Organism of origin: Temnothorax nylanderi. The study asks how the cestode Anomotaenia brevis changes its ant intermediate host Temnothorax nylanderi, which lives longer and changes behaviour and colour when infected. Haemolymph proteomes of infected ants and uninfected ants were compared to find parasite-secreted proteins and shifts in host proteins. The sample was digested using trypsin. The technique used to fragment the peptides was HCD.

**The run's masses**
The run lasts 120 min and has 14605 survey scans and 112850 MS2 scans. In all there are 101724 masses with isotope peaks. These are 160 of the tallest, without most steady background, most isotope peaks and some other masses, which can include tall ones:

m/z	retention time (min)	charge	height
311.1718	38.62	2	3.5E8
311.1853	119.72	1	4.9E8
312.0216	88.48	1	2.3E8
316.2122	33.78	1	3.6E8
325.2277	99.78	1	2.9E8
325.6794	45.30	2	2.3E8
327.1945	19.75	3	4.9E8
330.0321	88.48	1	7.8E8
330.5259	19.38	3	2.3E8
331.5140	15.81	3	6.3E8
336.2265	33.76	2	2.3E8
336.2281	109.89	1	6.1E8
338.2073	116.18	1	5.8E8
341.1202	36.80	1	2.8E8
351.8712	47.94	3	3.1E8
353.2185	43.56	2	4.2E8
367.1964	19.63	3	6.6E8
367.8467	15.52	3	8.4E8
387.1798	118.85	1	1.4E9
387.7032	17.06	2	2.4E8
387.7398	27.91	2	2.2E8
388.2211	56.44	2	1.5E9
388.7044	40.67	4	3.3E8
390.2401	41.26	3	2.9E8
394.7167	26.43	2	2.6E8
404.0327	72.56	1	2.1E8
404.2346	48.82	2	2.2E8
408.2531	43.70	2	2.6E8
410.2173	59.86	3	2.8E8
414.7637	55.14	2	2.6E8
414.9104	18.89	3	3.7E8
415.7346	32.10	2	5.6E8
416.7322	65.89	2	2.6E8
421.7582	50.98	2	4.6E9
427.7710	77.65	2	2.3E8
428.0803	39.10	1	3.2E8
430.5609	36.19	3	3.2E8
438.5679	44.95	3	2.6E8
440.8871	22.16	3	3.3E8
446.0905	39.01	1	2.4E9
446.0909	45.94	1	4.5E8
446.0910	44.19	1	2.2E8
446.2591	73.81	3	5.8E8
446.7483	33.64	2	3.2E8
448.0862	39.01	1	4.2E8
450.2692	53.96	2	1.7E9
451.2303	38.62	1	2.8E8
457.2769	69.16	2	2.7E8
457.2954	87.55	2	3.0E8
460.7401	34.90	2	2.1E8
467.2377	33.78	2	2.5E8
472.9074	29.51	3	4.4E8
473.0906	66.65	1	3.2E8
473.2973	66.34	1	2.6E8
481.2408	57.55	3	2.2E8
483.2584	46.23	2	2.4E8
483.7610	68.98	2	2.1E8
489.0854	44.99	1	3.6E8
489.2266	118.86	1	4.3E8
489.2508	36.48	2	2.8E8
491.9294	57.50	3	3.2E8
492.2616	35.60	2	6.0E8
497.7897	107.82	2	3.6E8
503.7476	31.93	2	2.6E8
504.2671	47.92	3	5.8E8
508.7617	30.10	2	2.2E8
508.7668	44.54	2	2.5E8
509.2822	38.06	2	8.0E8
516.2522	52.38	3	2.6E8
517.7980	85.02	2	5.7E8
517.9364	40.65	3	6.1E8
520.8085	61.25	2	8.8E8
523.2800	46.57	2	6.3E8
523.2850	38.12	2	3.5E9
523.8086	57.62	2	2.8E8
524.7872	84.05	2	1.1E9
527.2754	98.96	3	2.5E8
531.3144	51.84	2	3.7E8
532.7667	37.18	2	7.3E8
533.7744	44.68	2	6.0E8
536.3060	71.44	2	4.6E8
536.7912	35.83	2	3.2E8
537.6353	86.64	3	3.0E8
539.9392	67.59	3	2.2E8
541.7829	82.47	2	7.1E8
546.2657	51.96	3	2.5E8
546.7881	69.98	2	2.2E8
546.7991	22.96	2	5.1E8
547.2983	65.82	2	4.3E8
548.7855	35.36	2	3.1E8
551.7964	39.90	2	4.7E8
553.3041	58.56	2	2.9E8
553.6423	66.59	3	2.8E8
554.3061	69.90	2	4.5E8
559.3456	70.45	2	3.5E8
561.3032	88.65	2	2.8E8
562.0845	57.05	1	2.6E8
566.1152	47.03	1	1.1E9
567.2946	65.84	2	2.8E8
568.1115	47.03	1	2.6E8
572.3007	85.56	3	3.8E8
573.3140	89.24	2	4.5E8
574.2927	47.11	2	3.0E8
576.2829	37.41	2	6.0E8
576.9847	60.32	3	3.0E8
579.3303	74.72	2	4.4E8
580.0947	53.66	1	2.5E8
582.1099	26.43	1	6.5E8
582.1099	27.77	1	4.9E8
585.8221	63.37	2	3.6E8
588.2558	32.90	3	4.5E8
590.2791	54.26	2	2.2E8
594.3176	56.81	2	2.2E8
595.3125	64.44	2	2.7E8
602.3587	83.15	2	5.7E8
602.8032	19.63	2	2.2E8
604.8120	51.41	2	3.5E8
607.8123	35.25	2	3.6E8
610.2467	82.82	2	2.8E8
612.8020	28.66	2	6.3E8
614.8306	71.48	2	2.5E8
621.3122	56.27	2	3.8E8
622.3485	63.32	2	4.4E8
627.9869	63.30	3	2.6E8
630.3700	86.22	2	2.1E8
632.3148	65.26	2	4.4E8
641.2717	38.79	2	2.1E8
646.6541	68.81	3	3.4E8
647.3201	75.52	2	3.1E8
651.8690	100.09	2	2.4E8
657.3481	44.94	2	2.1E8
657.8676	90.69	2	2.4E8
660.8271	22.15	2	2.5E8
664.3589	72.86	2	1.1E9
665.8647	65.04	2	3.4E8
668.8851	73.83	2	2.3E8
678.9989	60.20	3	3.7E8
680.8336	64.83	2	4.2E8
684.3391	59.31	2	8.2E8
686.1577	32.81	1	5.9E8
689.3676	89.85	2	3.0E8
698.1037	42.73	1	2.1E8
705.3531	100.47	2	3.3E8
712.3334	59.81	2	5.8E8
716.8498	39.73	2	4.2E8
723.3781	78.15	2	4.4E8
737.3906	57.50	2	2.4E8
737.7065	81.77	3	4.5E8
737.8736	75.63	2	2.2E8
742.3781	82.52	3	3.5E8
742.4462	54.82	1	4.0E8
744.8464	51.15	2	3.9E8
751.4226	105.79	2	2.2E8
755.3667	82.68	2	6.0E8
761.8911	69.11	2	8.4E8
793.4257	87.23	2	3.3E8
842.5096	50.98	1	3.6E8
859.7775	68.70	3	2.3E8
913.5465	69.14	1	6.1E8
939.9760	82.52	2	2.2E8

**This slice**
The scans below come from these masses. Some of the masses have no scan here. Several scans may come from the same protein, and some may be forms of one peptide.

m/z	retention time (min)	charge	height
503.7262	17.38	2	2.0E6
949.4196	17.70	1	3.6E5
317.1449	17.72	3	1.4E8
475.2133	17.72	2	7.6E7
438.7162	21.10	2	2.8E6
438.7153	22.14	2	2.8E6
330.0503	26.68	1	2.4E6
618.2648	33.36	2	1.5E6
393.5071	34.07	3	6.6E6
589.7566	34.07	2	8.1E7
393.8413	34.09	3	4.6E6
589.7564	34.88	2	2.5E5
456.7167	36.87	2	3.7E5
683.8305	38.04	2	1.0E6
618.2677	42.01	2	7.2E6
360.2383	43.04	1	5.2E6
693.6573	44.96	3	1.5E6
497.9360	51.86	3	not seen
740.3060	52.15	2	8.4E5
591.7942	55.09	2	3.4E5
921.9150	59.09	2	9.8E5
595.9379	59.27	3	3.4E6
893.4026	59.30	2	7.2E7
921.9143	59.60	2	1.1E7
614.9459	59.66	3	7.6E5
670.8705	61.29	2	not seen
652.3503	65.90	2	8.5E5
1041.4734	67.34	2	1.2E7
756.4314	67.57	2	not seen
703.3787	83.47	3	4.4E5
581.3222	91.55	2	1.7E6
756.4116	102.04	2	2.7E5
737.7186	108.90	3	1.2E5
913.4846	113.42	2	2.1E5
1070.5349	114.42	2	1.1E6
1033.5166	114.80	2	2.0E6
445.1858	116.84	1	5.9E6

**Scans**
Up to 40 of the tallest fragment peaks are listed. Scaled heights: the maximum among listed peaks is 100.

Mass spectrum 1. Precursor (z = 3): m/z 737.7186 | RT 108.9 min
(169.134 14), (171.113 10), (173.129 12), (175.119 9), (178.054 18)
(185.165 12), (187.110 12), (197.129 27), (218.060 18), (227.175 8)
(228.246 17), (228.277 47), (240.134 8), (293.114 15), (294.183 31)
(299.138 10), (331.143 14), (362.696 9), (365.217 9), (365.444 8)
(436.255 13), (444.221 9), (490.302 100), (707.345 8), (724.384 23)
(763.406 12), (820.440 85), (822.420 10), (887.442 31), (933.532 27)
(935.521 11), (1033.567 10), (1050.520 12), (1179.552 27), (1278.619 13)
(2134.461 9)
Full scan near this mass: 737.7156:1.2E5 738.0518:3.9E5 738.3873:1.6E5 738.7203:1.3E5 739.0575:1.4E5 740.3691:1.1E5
Identified fragments:
294.183  y2
197.129  y3(2+)
490.302  y4
763.406  y6
820.440  y7
933.532  y8
724.384  b7
362.696  b7(2+)
887.442  b8
444.221  b8(2+)
1050.520  b9
1179.552  b10
1278.619  b11
707.345  b7-NH3
171.113  int(LG)
218.060  int(GC(cam))
293.114  int(YE)
331.143  int(LGC(cam))
365.217  int(PGPL)
436.255  int(PGPLA)
Possible identities:
  KC(cam)PGPLAYYEVLGC(cam)IPVFK (prob. 99%)

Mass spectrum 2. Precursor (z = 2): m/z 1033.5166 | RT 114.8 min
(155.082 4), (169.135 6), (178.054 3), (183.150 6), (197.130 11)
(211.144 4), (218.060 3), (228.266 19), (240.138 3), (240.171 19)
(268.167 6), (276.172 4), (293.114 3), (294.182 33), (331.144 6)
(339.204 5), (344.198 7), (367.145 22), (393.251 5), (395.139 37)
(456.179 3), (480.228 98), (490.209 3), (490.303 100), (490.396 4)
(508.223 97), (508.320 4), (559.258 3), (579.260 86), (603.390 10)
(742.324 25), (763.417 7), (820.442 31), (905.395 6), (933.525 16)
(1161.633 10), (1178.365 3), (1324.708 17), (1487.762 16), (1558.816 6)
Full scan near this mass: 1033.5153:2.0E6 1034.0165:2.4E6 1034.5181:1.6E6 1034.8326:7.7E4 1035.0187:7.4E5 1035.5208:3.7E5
Compared with scan 1, this peptide measures about 145.12 Da lighter. Shared peaks include that scan's y2, y4, y6, y7 and y8. Shifted by that mass: scan 1's b7 to 579.260 (b6 here), b8 to 742.324 (b7 here), b9 to 905.395 (b8 here).
Identified fragments:
294.182  y2
393.251  y3
490.303  y4
603.390  y5
763.417  y6
820.442  y7
933.525  y8
1161.633  y10
1324.708  y11
1487.762  y12
395.139  b4
508.223  b5
579.260  b6
742.324  b7
905.395  b8
276.172  y2-H2O
490.209  b5-H2O
367.145  a4
480.228  a5
155.082  int(PG)
169.135  int(PV-CO)
183.150  int(PL-CO)
197.130  int(PV)
211.144  int(PL)
218.060  int(GC(cam))
268.167  int(GPL)
293.114  int(YE)
331.144  int(LGC(cam))
339.204  int(GPLA)
344.198  int(PVF)
456.179  int(YYE)
Possible identities:
  C(pyrocam)PGPLAYYEVLGC(cam)IPVFK (prob. 70%)

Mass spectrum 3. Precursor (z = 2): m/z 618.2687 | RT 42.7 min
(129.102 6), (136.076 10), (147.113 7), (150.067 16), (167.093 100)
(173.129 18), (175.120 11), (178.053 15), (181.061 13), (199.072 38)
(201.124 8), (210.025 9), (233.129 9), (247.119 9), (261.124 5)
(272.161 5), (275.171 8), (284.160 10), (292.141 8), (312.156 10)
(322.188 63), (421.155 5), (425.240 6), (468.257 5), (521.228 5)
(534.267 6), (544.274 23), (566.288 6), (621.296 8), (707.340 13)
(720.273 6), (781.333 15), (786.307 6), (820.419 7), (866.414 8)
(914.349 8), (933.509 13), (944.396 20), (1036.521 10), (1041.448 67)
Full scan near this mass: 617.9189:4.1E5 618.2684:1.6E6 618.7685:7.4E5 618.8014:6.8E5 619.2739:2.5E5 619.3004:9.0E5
Identified fragments:
175.120  y1
322.188  y2
534.267  y4
621.296  y5
781.333  y6
944.396  y7
1041.448  y8
521.228  y8(2+)
292.141  b2
914.349  b7
167.093  a1
233.129  int(PY-CO)
261.124  int(PY)
421.155  int(PYC(cam))
136.076  imm Y
Possible identities:
  H(cam)PYC(cam)SPDFR (prob. 45%)
  (cam)-HPYC(cam)SPDFR (prob. 40%)

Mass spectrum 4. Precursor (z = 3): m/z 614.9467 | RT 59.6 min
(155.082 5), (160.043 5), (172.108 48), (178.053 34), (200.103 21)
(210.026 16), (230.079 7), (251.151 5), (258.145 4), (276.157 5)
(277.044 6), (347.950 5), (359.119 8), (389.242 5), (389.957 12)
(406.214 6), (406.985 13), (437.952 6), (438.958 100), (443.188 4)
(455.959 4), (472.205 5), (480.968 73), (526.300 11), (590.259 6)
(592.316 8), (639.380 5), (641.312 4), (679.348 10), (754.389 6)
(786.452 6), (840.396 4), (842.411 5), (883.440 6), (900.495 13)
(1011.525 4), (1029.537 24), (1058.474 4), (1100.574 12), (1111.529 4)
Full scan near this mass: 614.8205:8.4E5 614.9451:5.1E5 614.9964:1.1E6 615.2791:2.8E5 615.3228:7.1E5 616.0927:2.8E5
Identified fragments:
406.214  y3
592.316  y5
679.348  y6
842.411  y7
230.079  b2
359.119  b3
472.205  b4
Possible identities:
  (cam)-GDELNQATDYSSVC(cam)VK (prob. 35%)

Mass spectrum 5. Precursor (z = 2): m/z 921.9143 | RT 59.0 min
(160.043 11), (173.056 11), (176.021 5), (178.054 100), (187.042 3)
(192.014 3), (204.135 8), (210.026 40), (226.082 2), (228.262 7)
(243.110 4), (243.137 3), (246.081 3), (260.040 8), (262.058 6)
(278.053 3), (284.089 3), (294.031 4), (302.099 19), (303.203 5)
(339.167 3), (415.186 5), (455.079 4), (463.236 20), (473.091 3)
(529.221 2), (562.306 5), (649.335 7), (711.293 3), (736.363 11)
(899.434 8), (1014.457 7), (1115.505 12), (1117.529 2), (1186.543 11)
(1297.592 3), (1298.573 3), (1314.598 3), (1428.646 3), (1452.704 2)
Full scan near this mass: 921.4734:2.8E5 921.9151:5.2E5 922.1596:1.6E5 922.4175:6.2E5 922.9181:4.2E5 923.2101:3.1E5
Identified fragments: nothing assigned
Possible identities: no reliable match

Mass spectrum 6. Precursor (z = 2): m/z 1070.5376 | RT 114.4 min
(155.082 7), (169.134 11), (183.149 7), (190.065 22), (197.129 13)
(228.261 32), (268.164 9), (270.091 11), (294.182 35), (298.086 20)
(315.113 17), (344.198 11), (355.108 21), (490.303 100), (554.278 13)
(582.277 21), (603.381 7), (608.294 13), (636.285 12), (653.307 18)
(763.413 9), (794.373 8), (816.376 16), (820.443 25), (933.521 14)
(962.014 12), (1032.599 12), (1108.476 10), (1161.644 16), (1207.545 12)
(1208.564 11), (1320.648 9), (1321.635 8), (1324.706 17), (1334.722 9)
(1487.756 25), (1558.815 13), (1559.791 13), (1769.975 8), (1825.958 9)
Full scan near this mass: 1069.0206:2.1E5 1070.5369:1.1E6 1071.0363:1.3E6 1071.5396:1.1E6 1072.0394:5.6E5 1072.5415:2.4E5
Relative to scan 1, this peptide measures about 71.07 Da lighter. Shared peaks include that scan's y2, y4, y6, y7 and y8. Moved by the same mass: that scan's b7 to 653.307 (b6 here), b8 to 816.376 (b7 here), b10 to 1108.476 (b9 here), b11 to 1207.545 (b10 here).
Identified fragments:
294.182  y2
490.303  y4
603.381  y5
763.413  y6
820.443  y7
933.521  y8
1032.599  y9
1161.644  y10
1324.706  y11
1487.756  y12
1558.815  y13
1825.958  y16
962.014  y17(2+)
315.113  b2
582.277  b5
653.307  b6
816.376  b7
1108.476  b9
1207.545  b10
1320.648  b11
190.065  a1
554.278  a5
155.082  int(PG)
169.134  int(PV-CO)
197.129  int(PV)
268.164  int(GPL)
344.198  int(PVF)
Possible identities:
  (cam)-C(cam)PGPLAYYEVLGC(cam)IPVFK (prob. 90%)

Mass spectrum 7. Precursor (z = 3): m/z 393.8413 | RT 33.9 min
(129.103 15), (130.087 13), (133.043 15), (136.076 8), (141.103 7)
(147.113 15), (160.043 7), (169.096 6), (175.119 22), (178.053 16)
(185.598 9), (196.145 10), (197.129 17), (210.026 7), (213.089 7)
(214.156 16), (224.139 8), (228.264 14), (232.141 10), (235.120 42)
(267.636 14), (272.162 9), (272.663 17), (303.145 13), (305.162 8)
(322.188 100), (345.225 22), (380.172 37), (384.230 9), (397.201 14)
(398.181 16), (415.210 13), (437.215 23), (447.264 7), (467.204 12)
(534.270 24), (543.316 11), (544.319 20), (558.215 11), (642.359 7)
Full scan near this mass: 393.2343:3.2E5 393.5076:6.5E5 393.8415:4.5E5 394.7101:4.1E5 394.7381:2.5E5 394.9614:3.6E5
Identified fragments:
175.119  y1
322.188  y2
437.215  y3
534.270  y4
267.636  y4(2+)
235.120  b2
398.181  b3
558.215  b4
305.162  y2-NH3
380.172  b3-H2O
213.089  int(PD)
133.043  imm C(cam)
136.076  imm Y
Possible identities:
  HPYC(cam)SPDFR with an M+1 precursor (prob. 99%)

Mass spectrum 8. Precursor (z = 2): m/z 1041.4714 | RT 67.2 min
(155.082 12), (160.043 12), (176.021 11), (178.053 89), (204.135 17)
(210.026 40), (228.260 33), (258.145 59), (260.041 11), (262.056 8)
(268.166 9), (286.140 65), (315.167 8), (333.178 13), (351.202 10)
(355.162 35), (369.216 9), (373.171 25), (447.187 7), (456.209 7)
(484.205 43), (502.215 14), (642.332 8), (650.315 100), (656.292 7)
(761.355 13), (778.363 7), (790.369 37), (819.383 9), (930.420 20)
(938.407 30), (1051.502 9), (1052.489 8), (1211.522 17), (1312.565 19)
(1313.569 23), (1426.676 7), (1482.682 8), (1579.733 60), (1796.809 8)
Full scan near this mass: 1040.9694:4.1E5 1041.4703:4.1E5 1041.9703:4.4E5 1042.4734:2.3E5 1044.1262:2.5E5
Identified fragments:
204.135  y2
333.178  y3
650.315  y6
938.407  y8
1211.522  y10
1312.565  y11
315.167  y3-H2O
761.355  y7-NH3
447.187  int(PGYE)
1313.569  y11 iso1
Possible identities:
  VESEPDLTC(cam)IC(cam)QPGYEGK (prob. 90%)

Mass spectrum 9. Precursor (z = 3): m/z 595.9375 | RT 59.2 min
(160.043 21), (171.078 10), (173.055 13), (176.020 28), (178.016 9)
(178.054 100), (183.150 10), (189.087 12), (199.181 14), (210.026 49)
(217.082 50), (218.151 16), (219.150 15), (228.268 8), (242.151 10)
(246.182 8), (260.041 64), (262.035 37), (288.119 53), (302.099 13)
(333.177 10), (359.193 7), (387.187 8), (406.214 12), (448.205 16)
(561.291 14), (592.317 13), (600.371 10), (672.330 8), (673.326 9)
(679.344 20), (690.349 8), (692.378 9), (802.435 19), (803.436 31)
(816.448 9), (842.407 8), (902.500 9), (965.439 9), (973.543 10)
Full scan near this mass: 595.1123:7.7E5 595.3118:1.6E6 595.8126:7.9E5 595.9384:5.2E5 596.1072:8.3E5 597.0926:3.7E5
Identified fragments:
246.182  y2
406.214  y3
592.317  y5
679.344  y6
842.407  y7
173.055  b2
302.099  b3
Possible identities:
  GDELNQATDYSSVC(cam)VK (prob. 90%)

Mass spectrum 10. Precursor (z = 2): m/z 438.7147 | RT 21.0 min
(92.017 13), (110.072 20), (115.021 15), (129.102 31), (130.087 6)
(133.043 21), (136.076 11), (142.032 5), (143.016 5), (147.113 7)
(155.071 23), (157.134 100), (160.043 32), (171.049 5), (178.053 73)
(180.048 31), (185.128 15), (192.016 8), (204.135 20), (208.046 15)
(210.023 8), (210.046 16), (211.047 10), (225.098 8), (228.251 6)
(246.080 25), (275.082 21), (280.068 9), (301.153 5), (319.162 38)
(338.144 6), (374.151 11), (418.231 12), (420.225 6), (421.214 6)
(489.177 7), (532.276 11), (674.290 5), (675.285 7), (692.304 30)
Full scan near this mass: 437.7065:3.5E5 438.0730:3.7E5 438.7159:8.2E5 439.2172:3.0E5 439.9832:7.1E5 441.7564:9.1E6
Identified fragments:
147.113  y1
204.135  y2
319.162  y3
418.231  y4
532.276  y5
692.304  y6
185.128  b2
129.102  y1-H2O
130.087  y1-NH3
301.153  y3-H2O
338.144  y6-NH3(2+)
157.134  a2
374.151  int(C(cam)NV)
489.177  int(C(cam)NVN(deam))
133.043  imm C(cam)
Possible identities:
  AIC(cam)NVN(deam)GK (prob. 99%)

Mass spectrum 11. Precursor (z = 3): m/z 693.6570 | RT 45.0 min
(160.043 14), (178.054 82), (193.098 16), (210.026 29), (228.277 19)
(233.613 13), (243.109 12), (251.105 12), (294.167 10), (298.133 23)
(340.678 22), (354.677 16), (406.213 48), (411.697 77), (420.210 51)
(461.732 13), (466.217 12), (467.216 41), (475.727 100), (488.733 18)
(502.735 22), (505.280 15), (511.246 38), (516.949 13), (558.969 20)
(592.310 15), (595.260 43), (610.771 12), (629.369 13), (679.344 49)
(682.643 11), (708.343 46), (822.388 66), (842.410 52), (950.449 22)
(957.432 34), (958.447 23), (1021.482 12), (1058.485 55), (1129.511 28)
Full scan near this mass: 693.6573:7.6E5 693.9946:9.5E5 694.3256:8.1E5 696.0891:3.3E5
Relative to scan 9, this peptide measures about 293.16 Da heavier. The peaks in common include that scan's y3, y5, y6 and y7. Shifted by that mass: that scan's b2 to 466.217 (b4 here), b3 to 595.260 (b5 here).
Identified fragments:
406.213  y3
505.280  y4
592.310  y5
679.344  y6
842.410  y7
957.432  y8
1058.485  y9
1129.511  y10
294.167  b2
466.217  b4
233.613  b4(2+)
595.260  b5
298.133  b5(2+)
708.343  b6
354.677  b6(2+)
822.388  b7
411.697  b7(2+)
950.449  b8
475.727  b8(2+)
1021.482  b9
511.246  b9(2+)
467.216  b8-NH3(2+)
502.735  b9-NH3(2+)
610.771  b11-NH3(2+)
243.109  int(NQ)
251.105  int(YS)
Possible identities:
  HRGDELNQATDYSSVC(cam)VK (prob. 99%)

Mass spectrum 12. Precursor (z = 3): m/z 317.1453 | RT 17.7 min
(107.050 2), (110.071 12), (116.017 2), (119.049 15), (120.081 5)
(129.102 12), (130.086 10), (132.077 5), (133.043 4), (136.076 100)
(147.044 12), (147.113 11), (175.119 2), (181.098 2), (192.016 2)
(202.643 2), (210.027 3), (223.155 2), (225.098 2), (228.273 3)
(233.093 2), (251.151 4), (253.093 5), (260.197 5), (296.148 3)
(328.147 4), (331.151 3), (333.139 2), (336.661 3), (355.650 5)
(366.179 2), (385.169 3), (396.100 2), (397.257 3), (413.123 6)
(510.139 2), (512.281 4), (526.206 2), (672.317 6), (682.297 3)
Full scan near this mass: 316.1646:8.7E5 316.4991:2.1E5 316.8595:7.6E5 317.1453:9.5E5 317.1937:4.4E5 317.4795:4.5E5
Identified fragments:
147.113  y1
260.197  y2
397.257  y3
512.281  y4
672.317  y5
336.661  y5(2+)
129.102  y1-H2O
130.086  y1-NH3
328.147  y5-NH3(2+)
385.169  y6-NH3(2+)
223.155  int(HL-CO)
225.098  int(DH-CO)
251.151  int(HL)
253.093  int(DH)
366.179  int(DHL)
413.123  int(C(cam)DH)
526.206  int(C(cam)DHL)
110.071  imm H
133.043  imm C(cam)
136.076  imm Y
Possible identities:
  YNC(cam)DHLK (prob. 99%)

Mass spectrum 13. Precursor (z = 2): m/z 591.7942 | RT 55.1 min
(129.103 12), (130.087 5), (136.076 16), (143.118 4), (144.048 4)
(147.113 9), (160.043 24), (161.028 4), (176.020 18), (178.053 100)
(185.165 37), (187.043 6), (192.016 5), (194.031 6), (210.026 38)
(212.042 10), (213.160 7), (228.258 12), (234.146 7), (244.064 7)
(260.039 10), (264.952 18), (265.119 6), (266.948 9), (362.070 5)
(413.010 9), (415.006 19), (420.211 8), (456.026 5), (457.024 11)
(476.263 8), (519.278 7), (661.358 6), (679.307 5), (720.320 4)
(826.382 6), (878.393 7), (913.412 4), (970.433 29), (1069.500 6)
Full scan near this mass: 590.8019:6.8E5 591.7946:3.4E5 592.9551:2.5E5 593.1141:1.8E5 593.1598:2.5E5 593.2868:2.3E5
Identified fragments:
147.113  y1
420.211  y4
519.278  y5
679.307  y6
826.382  y7
913.412  y8
970.433  y9
1069.500  y10
213.160  b2
129.103  y1-H2O
130.087  y1-NH3
185.165  a2
Possible identities:
  IVGSFC(cam)VGSEK (prob. 99%)

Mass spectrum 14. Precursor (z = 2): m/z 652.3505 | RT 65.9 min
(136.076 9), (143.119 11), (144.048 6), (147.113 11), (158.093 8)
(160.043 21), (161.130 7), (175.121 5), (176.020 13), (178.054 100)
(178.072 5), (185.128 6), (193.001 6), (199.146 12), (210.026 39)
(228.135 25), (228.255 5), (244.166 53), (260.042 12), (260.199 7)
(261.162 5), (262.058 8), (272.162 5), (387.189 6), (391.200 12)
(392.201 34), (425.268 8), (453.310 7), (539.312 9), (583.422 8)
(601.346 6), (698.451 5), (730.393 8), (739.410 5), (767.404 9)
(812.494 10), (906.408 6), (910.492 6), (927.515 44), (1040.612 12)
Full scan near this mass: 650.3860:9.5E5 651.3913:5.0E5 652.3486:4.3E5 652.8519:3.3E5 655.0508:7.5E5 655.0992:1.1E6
Identified fragments: nothing assigned
Possible identities: unassigned

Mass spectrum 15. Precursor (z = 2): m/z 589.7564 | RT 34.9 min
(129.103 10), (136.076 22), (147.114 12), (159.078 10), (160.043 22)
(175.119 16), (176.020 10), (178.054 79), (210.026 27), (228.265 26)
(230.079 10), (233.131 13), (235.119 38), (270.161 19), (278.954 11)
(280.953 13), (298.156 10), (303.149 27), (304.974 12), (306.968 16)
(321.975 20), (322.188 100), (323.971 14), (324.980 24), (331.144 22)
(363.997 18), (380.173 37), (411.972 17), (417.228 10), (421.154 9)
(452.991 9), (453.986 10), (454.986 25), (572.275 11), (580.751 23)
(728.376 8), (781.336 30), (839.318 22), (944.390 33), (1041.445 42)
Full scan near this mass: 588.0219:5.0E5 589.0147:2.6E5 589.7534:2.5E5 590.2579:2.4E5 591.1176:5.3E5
Identified fragments:
175.119  y1
322.188  y2
781.336  y6
944.390  y7
1041.445  y8
235.119  b2
380.173  b3-H2O
839.318  b7-H2O
580.751  p-H2O(2+)
421.154  int(PYC(cam))
136.076  imm Y
Possible identities:
  HPYC(cam)SPDFR (prob. 99%)

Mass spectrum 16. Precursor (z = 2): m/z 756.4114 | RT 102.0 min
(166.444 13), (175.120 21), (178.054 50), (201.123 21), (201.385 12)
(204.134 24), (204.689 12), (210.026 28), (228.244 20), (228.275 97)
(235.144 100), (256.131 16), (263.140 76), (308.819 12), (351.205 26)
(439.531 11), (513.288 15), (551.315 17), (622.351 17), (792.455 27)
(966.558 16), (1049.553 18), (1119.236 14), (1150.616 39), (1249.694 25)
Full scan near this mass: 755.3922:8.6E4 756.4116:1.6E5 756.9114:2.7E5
Identified fragments:
204.134  y2
351.205  y3
551.315  y5
622.351  y6
792.455  y8
1049.553  y10
1150.616  y11
1249.694  y12
263.140  b2
235.144  a2
201.123  int(VT)
Possible identities:
  YVVTEQGIASLFGK (prob. 99%)

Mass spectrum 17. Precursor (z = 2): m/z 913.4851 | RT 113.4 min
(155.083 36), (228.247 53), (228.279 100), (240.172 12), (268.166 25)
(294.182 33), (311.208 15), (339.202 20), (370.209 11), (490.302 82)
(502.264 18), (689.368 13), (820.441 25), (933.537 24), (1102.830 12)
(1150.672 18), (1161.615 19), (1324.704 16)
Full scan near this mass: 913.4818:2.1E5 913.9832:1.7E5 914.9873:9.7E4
Compared with scan 6, the neutral mass is about 314.11 Da lighter. Recurring here: scan 6's y2, y4, y7, y8 and y11. Shifted by that mass: scan 6's b5 to 268.166 (b3 here), b6 to 339.202 (b4 here), b7 to 502.264 (b5 here).
Identified fragments:
294.182  y2
490.302  y4
820.441  y7
933.537  y8
1161.615  y10
1324.704  y11
155.083  b2
268.166  b3
339.202  b4
502.264  b5
240.172  a3
311.208  a4
Possible identities:
  GPLAYYEVLGC(cam)IPVFK (prob. 99%)

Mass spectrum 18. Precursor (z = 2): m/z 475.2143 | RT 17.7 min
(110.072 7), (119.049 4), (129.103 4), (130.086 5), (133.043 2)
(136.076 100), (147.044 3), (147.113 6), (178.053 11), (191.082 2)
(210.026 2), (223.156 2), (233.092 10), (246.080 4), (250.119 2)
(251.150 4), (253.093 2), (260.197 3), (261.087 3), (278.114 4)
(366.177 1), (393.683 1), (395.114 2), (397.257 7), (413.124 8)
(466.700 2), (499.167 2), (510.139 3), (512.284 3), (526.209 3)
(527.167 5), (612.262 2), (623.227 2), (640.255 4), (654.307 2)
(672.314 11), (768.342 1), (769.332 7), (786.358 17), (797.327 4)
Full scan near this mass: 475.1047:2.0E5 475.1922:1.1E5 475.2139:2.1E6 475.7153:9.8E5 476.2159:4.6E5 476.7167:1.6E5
Same neutral mass as scan 12, in a different charge state and at about the same time. The peaks in common include scan 12's y1, y2, y3, y4 and y5.
Identified fragments:
147.113  y1
260.197  y2
397.257  y3
512.284  y4
672.314  y5
786.358  y6
393.683  y6(2+)
278.114  b2
129.103  y1-H2O
130.086  y1-NH3
654.307  y5-H2O
768.342  y6-H2O
769.332  y6-NH3
261.087  b2-NH3
250.119  a2
466.700  p-NH3(2+)
223.156  int(HL-CO)
251.150  int(HL)
253.093  int(DH)
366.177  int(DHL)
413.124  int(C(cam)DH)
526.209  int(C(cam)DHL)
527.167  int(NC(cam)DH)
110.072  imm H
133.043  imm C(cam)
136.076  imm Y
Possible identities:
  YNC(cam)DHLK (prob. 99%)

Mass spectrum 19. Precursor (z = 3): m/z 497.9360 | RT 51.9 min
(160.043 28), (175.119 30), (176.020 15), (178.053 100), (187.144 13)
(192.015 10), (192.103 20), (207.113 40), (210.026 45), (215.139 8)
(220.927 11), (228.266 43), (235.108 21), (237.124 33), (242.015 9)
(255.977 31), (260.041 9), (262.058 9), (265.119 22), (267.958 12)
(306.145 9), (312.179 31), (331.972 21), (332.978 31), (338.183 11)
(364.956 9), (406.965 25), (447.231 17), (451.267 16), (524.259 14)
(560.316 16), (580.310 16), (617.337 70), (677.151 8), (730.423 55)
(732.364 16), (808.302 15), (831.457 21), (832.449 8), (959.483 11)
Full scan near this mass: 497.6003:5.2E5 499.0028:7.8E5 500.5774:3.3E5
Identified fragments:
175.119  y1
312.179  y2
524.259  y4
959.483  y8
235.108  b2
306.145  b3
207.113  a2
Possible identities:
  AYALIQVAHPDHR with an M+1 precursor (prob. 99%)

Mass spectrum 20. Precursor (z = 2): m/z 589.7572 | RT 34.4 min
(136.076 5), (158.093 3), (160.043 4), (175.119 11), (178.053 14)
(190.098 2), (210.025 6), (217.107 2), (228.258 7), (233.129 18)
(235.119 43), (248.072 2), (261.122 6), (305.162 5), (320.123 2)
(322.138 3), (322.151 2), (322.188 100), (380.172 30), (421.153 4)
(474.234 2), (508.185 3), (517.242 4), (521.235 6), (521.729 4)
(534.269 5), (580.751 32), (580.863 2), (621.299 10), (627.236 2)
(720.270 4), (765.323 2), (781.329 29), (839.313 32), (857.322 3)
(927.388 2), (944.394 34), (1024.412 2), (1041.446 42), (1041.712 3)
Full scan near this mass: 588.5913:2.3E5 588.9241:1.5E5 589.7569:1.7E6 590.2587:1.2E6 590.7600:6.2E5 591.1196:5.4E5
Same precursor as scan 15. Recurring here: scan 15's b2, y1, y2, y6, y7 and y8.
Identified fragments:
175.119  y1
322.188  y2
534.269  y4
621.299  y5
781.329  y6
944.394  y7
1041.446  y8
235.119  b2
857.322  b7
158.093  y1-NH3
305.162  y2-NH3
517.242  y4-NH3
1024.412  y8-NH3
217.107  b2-H2O
380.172  b3-H2O
627.236  b5-H2O
839.313  b7-H2O
580.751  p-H2O(2+)
233.129  int(PY-CO)
248.072  int(C(cam)S)
261.122  int(PY)
421.153  int(PYC(cam))
508.185  int(PYC(cam)S)
720.270  int(PYC(cam)SPD)
136.076  imm Y
Possible identities:
  HPYC(cam)SPDFR (prob. 99%)

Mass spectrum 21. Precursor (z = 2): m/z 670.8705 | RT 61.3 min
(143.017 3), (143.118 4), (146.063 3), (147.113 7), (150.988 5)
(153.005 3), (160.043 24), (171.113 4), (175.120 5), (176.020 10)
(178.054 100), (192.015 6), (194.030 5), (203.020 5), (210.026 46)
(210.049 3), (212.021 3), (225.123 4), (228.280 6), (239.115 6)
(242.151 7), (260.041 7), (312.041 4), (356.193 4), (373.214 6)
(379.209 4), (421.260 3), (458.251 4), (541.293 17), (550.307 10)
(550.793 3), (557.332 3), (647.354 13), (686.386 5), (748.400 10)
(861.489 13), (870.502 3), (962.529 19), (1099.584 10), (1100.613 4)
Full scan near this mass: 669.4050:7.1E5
Identified fragments:
147.113  y1
748.400  y6
861.489  y7
962.529  y8
1099.584  y9
550.307  y9(2+)
242.151  b3
379.209  b4
541.293  y9-H2O(2+)
Possible identities:
  AGLHTLLTNIC(cam)K (prob. 70%)

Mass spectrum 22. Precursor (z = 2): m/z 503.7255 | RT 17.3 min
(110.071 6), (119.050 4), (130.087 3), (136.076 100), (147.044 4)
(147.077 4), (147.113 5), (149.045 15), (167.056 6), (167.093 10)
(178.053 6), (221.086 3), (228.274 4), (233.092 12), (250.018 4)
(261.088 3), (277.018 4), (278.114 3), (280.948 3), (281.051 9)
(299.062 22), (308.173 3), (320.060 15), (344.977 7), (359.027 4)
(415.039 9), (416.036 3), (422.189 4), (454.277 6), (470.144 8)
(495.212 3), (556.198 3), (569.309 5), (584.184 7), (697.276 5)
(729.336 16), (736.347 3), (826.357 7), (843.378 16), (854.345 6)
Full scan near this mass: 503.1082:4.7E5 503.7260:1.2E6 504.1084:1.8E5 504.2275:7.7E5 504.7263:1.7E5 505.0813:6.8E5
Against scan 12, this peptide measures about 57.02 Da heavier. Shared peaks include scan 12's y1. Shifted by that mass: scan 12's y3 to 454.277, y4 to 569.309, y5 to 729.336.
Identified fragments:
147.113  y1
454.277  y3
569.309  y4
729.336  y5
843.378  y6
422.189  y6(2+)
278.114  b2
130.087  y1-NH3
826.357  y6-NH3
261.088  b2-NH3
495.212  p-NH3(2+)
308.173  int(H(cam)L)
470.144  int(C(cam)DH(cam))
584.184  int(NC(cam)DH(cam))
110.071  imm H
136.076  imm Y
Possible identities:
  YNC(cam)DH(cam)LK (prob. 75%)

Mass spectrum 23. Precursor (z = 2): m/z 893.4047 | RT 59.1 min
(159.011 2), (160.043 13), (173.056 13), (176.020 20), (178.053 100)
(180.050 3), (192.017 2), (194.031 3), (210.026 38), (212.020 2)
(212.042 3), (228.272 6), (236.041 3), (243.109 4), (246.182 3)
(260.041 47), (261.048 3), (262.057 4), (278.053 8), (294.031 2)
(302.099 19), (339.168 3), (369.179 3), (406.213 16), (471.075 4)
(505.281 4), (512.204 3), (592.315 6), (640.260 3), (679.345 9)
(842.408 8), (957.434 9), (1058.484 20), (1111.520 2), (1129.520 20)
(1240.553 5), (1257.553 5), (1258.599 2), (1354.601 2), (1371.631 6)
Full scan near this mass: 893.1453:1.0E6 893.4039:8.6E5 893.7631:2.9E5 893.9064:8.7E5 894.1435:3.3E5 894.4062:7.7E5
The same neutral mass as scan 9, at another charge and at about the same time. The peaks in common include that scan's b2, b3, y2, y3, y5, y6 and y7.
Identified fragments:
246.182  y2
406.213  y3
505.281  y4
592.315  y5
679.345  y6
842.408  y7
957.434  y8
1058.484  y9
1129.520  y10
1371.631  y12
173.056  b2
302.099  b3
1111.520  y10-H2O
1240.553  y11-NH3
1354.601  y12-NH3
512.204  b5-NH3
640.260  b6-NH3
Possible identities:
  GDELNQATDYSSVC(cam)VK (prob. 99%)

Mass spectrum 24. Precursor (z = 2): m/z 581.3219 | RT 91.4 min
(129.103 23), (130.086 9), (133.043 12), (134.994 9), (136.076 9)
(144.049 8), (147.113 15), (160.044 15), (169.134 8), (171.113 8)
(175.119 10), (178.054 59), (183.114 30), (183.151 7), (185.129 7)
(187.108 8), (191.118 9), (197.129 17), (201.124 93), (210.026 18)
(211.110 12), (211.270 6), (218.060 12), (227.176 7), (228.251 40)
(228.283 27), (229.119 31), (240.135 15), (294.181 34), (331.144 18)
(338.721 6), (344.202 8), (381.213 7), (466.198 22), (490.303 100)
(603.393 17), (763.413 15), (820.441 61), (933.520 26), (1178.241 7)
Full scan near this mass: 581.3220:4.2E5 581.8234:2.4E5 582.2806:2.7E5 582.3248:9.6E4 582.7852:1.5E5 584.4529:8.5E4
Compared with scan 17, this peptide measures about 664.33 Da lighter. The peaks in common include scan 17's y2, y4, y7 and y8.
Identified fragments:
147.113  y1
294.181  y2
490.303  y4
603.393  y5
763.413  y6
820.441  y7
933.520  y8
229.119  b2
129.103  y1-H2O
130.086  y1-NH3
211.110  b2-H2O
381.213  b4-H2O
201.124  a2
169.134  int(PV-CO)
171.113  int(LG)
197.129  int(PV)
218.060  int(GC(cam))
331.144  int(LGC(cam))
133.043  imm C(cam)
Possible identities:
  EVLGC(cam)IPVFK (prob. 99%)

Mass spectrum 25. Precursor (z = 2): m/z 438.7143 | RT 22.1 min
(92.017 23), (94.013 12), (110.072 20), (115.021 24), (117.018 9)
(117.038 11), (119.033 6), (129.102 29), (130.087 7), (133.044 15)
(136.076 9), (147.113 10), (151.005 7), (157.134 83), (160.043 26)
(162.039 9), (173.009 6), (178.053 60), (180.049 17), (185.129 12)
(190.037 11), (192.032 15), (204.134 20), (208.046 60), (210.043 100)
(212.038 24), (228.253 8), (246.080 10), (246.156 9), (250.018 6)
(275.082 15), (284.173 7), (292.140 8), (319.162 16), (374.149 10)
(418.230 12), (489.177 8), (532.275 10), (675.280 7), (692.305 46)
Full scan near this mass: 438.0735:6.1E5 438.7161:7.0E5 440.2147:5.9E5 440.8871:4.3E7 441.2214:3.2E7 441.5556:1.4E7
Same precursor as scan 10. Recurring here: that scan's b2, y1, y2, y3, y4, y5 and y6.
Identified fragments:
147.113  y1
204.134  y2
319.162  y3
418.230  y4
532.275  y5
692.305  y6
185.129  b2
129.102  y1-H2O
130.087  y1-NH3
675.280  y6-NH3
157.134  a2
374.149  int(C(cam)NV)
489.177  int(C(cam)NVN(deam))
133.044  imm C(cam)
Possible identities:
  AIC(cam)NVN(deam)GK (prob. 99%)

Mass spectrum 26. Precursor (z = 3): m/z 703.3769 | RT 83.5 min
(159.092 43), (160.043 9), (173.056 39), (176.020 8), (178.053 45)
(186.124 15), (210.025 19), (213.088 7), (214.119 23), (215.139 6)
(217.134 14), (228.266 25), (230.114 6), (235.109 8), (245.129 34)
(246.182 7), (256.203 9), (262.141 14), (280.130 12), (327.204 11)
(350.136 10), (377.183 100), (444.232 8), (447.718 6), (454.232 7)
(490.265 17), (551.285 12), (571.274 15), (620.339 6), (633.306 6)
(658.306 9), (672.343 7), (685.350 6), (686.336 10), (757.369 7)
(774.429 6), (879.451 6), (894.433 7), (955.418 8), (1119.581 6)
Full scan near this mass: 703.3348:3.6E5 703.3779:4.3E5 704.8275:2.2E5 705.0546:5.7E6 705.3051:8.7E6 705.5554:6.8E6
Identified fragments:
262.141  y2
571.274  y5
658.306  y6
757.369  y7
894.433  y8
447.718  y8(2+)
350.136  b3
Possible identities:
  EGYLKPDIALIHVSPPDDK with an M+1 precursor (prob. 90%)

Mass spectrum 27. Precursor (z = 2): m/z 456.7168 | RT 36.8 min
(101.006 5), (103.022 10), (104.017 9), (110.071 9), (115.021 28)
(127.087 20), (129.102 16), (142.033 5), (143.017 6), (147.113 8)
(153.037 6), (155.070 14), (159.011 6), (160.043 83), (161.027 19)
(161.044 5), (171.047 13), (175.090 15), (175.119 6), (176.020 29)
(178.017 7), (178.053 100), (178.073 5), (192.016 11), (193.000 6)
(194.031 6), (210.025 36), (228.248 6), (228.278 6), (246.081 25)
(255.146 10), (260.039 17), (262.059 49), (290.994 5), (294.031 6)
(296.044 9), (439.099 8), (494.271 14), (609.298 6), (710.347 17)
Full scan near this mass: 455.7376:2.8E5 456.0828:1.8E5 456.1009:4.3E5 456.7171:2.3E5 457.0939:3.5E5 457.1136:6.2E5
Identified fragments:
175.119  y1
494.271  y4
609.298  y5
710.347  y6
175.090  a2
Possible identities:
  AMTDYGVR (prob. 85%)

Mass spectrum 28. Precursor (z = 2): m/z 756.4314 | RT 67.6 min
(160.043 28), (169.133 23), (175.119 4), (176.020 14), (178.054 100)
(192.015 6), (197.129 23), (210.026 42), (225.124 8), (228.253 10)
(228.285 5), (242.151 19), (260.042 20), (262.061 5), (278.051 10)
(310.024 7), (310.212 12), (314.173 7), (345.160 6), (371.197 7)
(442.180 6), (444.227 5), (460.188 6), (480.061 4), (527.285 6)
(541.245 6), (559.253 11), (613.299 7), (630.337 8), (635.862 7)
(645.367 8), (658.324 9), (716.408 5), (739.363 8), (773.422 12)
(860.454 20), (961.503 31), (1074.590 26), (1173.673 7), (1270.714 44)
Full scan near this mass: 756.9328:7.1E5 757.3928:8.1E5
Identified fragments:
175.119  y1
645.367  y6
716.408  y7
773.422  y8
860.454  y9
961.503  y10
1074.590  y11
1173.673  y12
1270.714  y13
635.862  y13(2+)
242.151  b2
225.124  b2-NH3
310.212  int(PVL)
Possible identities:
  IQPVLTSGAGVVTNR (prob. 99%)

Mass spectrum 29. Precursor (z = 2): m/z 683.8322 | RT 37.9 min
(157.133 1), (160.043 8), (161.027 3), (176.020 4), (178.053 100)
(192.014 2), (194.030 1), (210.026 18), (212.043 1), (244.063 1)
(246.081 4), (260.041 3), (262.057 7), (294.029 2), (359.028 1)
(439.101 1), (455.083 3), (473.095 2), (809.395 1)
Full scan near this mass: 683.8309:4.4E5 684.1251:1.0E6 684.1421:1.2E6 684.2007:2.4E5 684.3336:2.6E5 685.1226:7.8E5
Identified fragments:
809.395  y6
157.133  a2
Possible identities:
  AIC(cam)NVNGK(carb)EYR (prob. 35%)

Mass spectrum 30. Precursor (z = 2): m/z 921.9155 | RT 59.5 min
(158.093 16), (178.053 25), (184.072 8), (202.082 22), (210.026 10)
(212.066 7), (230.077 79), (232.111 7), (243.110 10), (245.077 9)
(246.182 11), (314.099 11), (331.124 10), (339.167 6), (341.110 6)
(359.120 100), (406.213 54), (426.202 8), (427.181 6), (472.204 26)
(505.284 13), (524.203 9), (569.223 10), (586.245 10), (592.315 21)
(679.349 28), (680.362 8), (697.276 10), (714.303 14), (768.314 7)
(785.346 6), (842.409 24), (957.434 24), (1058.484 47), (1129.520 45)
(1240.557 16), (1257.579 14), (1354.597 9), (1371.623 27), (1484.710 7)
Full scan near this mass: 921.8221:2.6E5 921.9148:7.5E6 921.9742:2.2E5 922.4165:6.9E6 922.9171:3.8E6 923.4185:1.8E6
Identified fragments:
246.182  y2
406.213  y3
505.284  y4
592.315  y5
679.349  y6
842.409  y7
957.434  y8
1058.484  y9
1129.520  y10
1257.579  y11
1371.623  y12
1484.710  y13
230.077  b2
359.120  b3
472.204  b4
586.245  b5
714.303  b6
785.346  b7
1240.557  y11-NH3
1354.597  y12-NH3
212.066  b2-H2O
341.110  b3-H2O
569.223  b5-NH3
697.276  b6-NH3
768.314  b7-NH3
202.082  a2
331.124  a3
243.110  int(NQ)
245.077  int(DE)
Possible identities:
  (cam)-GDELNQATDYSSVC(cam)VK (prob. 40%)
  GD(cam)ELNQATDYSSVC(cam)VK (prob. 25%)

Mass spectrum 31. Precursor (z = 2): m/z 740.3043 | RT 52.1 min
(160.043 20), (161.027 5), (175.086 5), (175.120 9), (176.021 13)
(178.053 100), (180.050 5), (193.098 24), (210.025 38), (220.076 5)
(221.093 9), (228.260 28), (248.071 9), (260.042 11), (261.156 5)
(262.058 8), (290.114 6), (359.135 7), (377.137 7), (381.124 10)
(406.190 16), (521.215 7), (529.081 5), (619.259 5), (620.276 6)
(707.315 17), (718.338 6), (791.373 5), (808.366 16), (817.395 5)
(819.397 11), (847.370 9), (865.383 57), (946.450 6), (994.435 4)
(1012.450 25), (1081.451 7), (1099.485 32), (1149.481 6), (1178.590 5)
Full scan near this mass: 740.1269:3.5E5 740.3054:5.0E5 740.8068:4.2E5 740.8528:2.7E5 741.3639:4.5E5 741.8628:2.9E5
Identified fragments:
175.120  y1
406.190  y3
521.215  y4
620.276  y5
707.315  y6
808.366  y7
865.383  y8
1012.450  y9
1099.485  y10
221.093  b2
381.124  b3
847.370  y8-H2O
994.435  y9-H2O
193.098  a2
220.076  int(C(cam)S-CO)
248.071  int(C(cam)S)
Possible identities:
  GYC(cam)SFGTSVDC(cam)AR (prob. 99%)

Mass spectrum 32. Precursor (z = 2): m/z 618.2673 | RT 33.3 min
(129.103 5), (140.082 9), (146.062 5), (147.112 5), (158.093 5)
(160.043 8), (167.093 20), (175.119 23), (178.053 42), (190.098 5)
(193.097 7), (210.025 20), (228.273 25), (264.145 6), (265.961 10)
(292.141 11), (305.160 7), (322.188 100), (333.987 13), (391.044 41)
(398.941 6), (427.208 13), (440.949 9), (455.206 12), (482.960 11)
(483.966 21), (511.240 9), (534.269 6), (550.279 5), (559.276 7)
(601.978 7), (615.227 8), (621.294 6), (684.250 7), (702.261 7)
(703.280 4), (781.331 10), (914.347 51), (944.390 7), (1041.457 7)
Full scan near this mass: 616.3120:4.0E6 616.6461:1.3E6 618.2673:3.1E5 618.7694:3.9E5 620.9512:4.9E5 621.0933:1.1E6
Identified fragments:
175.119  y1
322.188  y2
534.269  y4
621.294  y5
781.331  y6
944.390  y7
1041.457  y8
292.141  b2
455.206  b3
615.227  b4
702.261  b5
914.347  b7
158.093  y1-NH3
305.160  y2-NH3
684.250  b5-H2O
167.093  a1
264.145  a2
427.208  a3
Possible identities:
  (cam)-HPYC(cam)SPDFR (prob. 45%)
  H(cam)PYC(cam)SPDFR (prob. 45%)

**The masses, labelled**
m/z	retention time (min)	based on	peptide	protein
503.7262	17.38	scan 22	YNC(cam)DH(cam)LK (uncertain)	Kielin/chordin-like protein isoform X1 (A0A6J1R7I0), if the peptide is right
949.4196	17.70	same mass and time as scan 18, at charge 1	YNC(cam)DHLK	Kielin/chordin-like protein isoform X1 (A0A6J1R7I0)
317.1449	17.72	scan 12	YNC(cam)DHLK	Kielin/chordin-like protein isoform X1 (A0A6J1R7I0)
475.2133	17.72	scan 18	YNC(cam)DHLK	Kielin/chordin-like protein isoform X1 (A0A6J1R7I0)
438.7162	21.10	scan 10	AIC(cam)NVN(deam)GK	Kielin/chordin-like protein isoform X1 (A0A6J1R7I0)
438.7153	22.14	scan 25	AIC(cam)NVN(deam)GK	Kielin/chordin-like protein isoform X1 (A0A6J1R7I0)
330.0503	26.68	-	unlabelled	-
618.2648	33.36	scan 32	(cam)-HPYC(cam)SPDFR (site uncertain)	Kielin/chordin-like protein isoform X1 (A0A6J1R7I0)
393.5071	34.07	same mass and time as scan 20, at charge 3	HPYC(cam)SPDFR	Kielin/chordin-like protein isoform X1 (A0A6J1R7I0)
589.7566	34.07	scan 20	HPYC(cam)SPDFR	Kielin/chordin-like protein isoform X1 (A0A6J1R7I0)
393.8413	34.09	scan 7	HPYC(cam)SPDFR with an M+1 precursor	Kielin/chordin-like protein isoform X1 (A0A6J1R7I0)
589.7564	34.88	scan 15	HPYC(cam)SPDFR	Kielin/chordin-like protein isoform X1 (A0A6J1R7I0)
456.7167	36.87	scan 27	AMTDYGVR	Uncharacterized protein LOC112462856 (A0A6J1QRZ2)
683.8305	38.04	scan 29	AIC(cam)NVNGK(carb)EYR (only a guess)	Kielin/chordin-like protein isoform X1 (A0A6J1R7I0), if the peptide is right
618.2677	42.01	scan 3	H(cam)PYC(cam)SPDFR (site uncertain)	Kielin/chordin-like protein isoform X1 (A0A6J1R7I0)
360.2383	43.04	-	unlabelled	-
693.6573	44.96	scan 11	HRGDELNQATDYSSVC(cam)VK	Kielin/chordin-like protein isoform X1 (A0A6J1R7I0)
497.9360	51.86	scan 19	AYALIQVAHPDHR with an M+1 precursor	Uncharacterized protein LOC112462856 (A0A6J1QRZ2)
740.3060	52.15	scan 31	GYC(cam)SFGTSVDC(cam)AR	Uncharacterized protein LOC112462856 (A0A6J1QRZ2)
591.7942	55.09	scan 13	IVGSFC(cam)VGSEK	Uncharacterized protein LOC112462856 (A0A6J1QRZ2)
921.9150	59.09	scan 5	unlabelled	-
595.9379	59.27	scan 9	GDELNQATDYSSVC(cam)VK	Kielin/chordin-like protein isoform X1 (A0A6J1R7I0)
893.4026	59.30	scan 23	GDELNQATDYSSVC(cam)VK	Kielin/chordin-like protein isoform X1 (A0A6J1R7I0)
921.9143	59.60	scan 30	(cam)-GDELNQATDYSSVC(cam)VK (only a guess)	Kielin/chordin-like protein isoform X1 (A0A6J1R7I0), if the peptide is right
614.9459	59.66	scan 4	(cam)-GDELNQATDYSSVC(cam)VK (only a guess)	Kielin/chordin-like protein isoform X1 (A0A6J1R7I0), if the peptide is right
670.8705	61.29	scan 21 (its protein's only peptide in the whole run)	AGLHTLLTNIC(cam)K (uncertain)	very-long-chain (3R)-3-hydroxyacyl-CoA dehydratase (A0A4S2LAI3), if the peptide is right (rests on one peptide)
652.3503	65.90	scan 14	unlabelled	-
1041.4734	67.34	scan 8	VESEPDLTC(cam)IC(cam)QPGYEGK	Kielin/chordin-like protein isoform X1 (A0A6J1R7I0)
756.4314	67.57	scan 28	IQPVLTSGAGVVTNR	Uncharacterized protein LOC112462856 (A0A6J1QRZ2)
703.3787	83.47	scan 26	EGYLKPDIALIHVSPPDDK with an M+1 precursor	Uncharacterized protein LOC112462856 (A0A6J1QRZ2)
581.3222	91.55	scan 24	EVLGC(cam)IPVFK	Kielin/chordin-like protein isoform X1 (A0A6J1R7I0)
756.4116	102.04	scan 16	YVVTEQGIASLFGK	Uncharacterized protein LOC112462856 (A0A6J1QRZ2)
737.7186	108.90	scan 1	KC(cam)PGPLAYYEVLGC(cam)IPVFK	Kielin/chordin-like protein isoform X1 (A0A6J1R7I0)
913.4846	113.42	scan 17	GPLAYYEVLGC(cam)IPVFK	Kielin/chordin-like protein isoform X1 (A0A6J1R7I0)
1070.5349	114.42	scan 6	(cam)-C(cam)PGPLAYYEVLGC(cam)IPVFK	Kielin/chordin-like protein isoform X1 (A0A6J1R7I0)
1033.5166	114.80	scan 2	C(pyrocam)PGPLAYYEVLGC(cam)IPVFK (uncertain)	Kielin/chordin-like protein isoform X1 (A0A6J1R7I0), if the peptide is right
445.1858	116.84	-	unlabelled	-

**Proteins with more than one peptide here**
- Scans 1, 3, 6, 7, 8, 9, 10, 11, 12, 15, 17, 18, 20, 23, 24, 25 and 32: 10 peptides of Kielin/chordin-like protein isoform X1 (LOC112466885, A0A6J1R7I0, Temnothorax curvispinosus). These scans cover residues 53-71, 81-87, 171-178, 188-205, 216-224 and 288-305 of its 336 residues. Scans 2, 4, 22, 29 and 30 may belong here too.
- Scans 13, 16, 19, 26, 27, 28 and 31: 7 peptides of Uncharacterized protein LOC112462856 (LOC112462856, A0A6J1QRZ2, Temnothorax curvispinosus). These scans cover residues 85-92, 156-187, 311-321, 415-429, 434-447 and 453-465 of its 482 residues.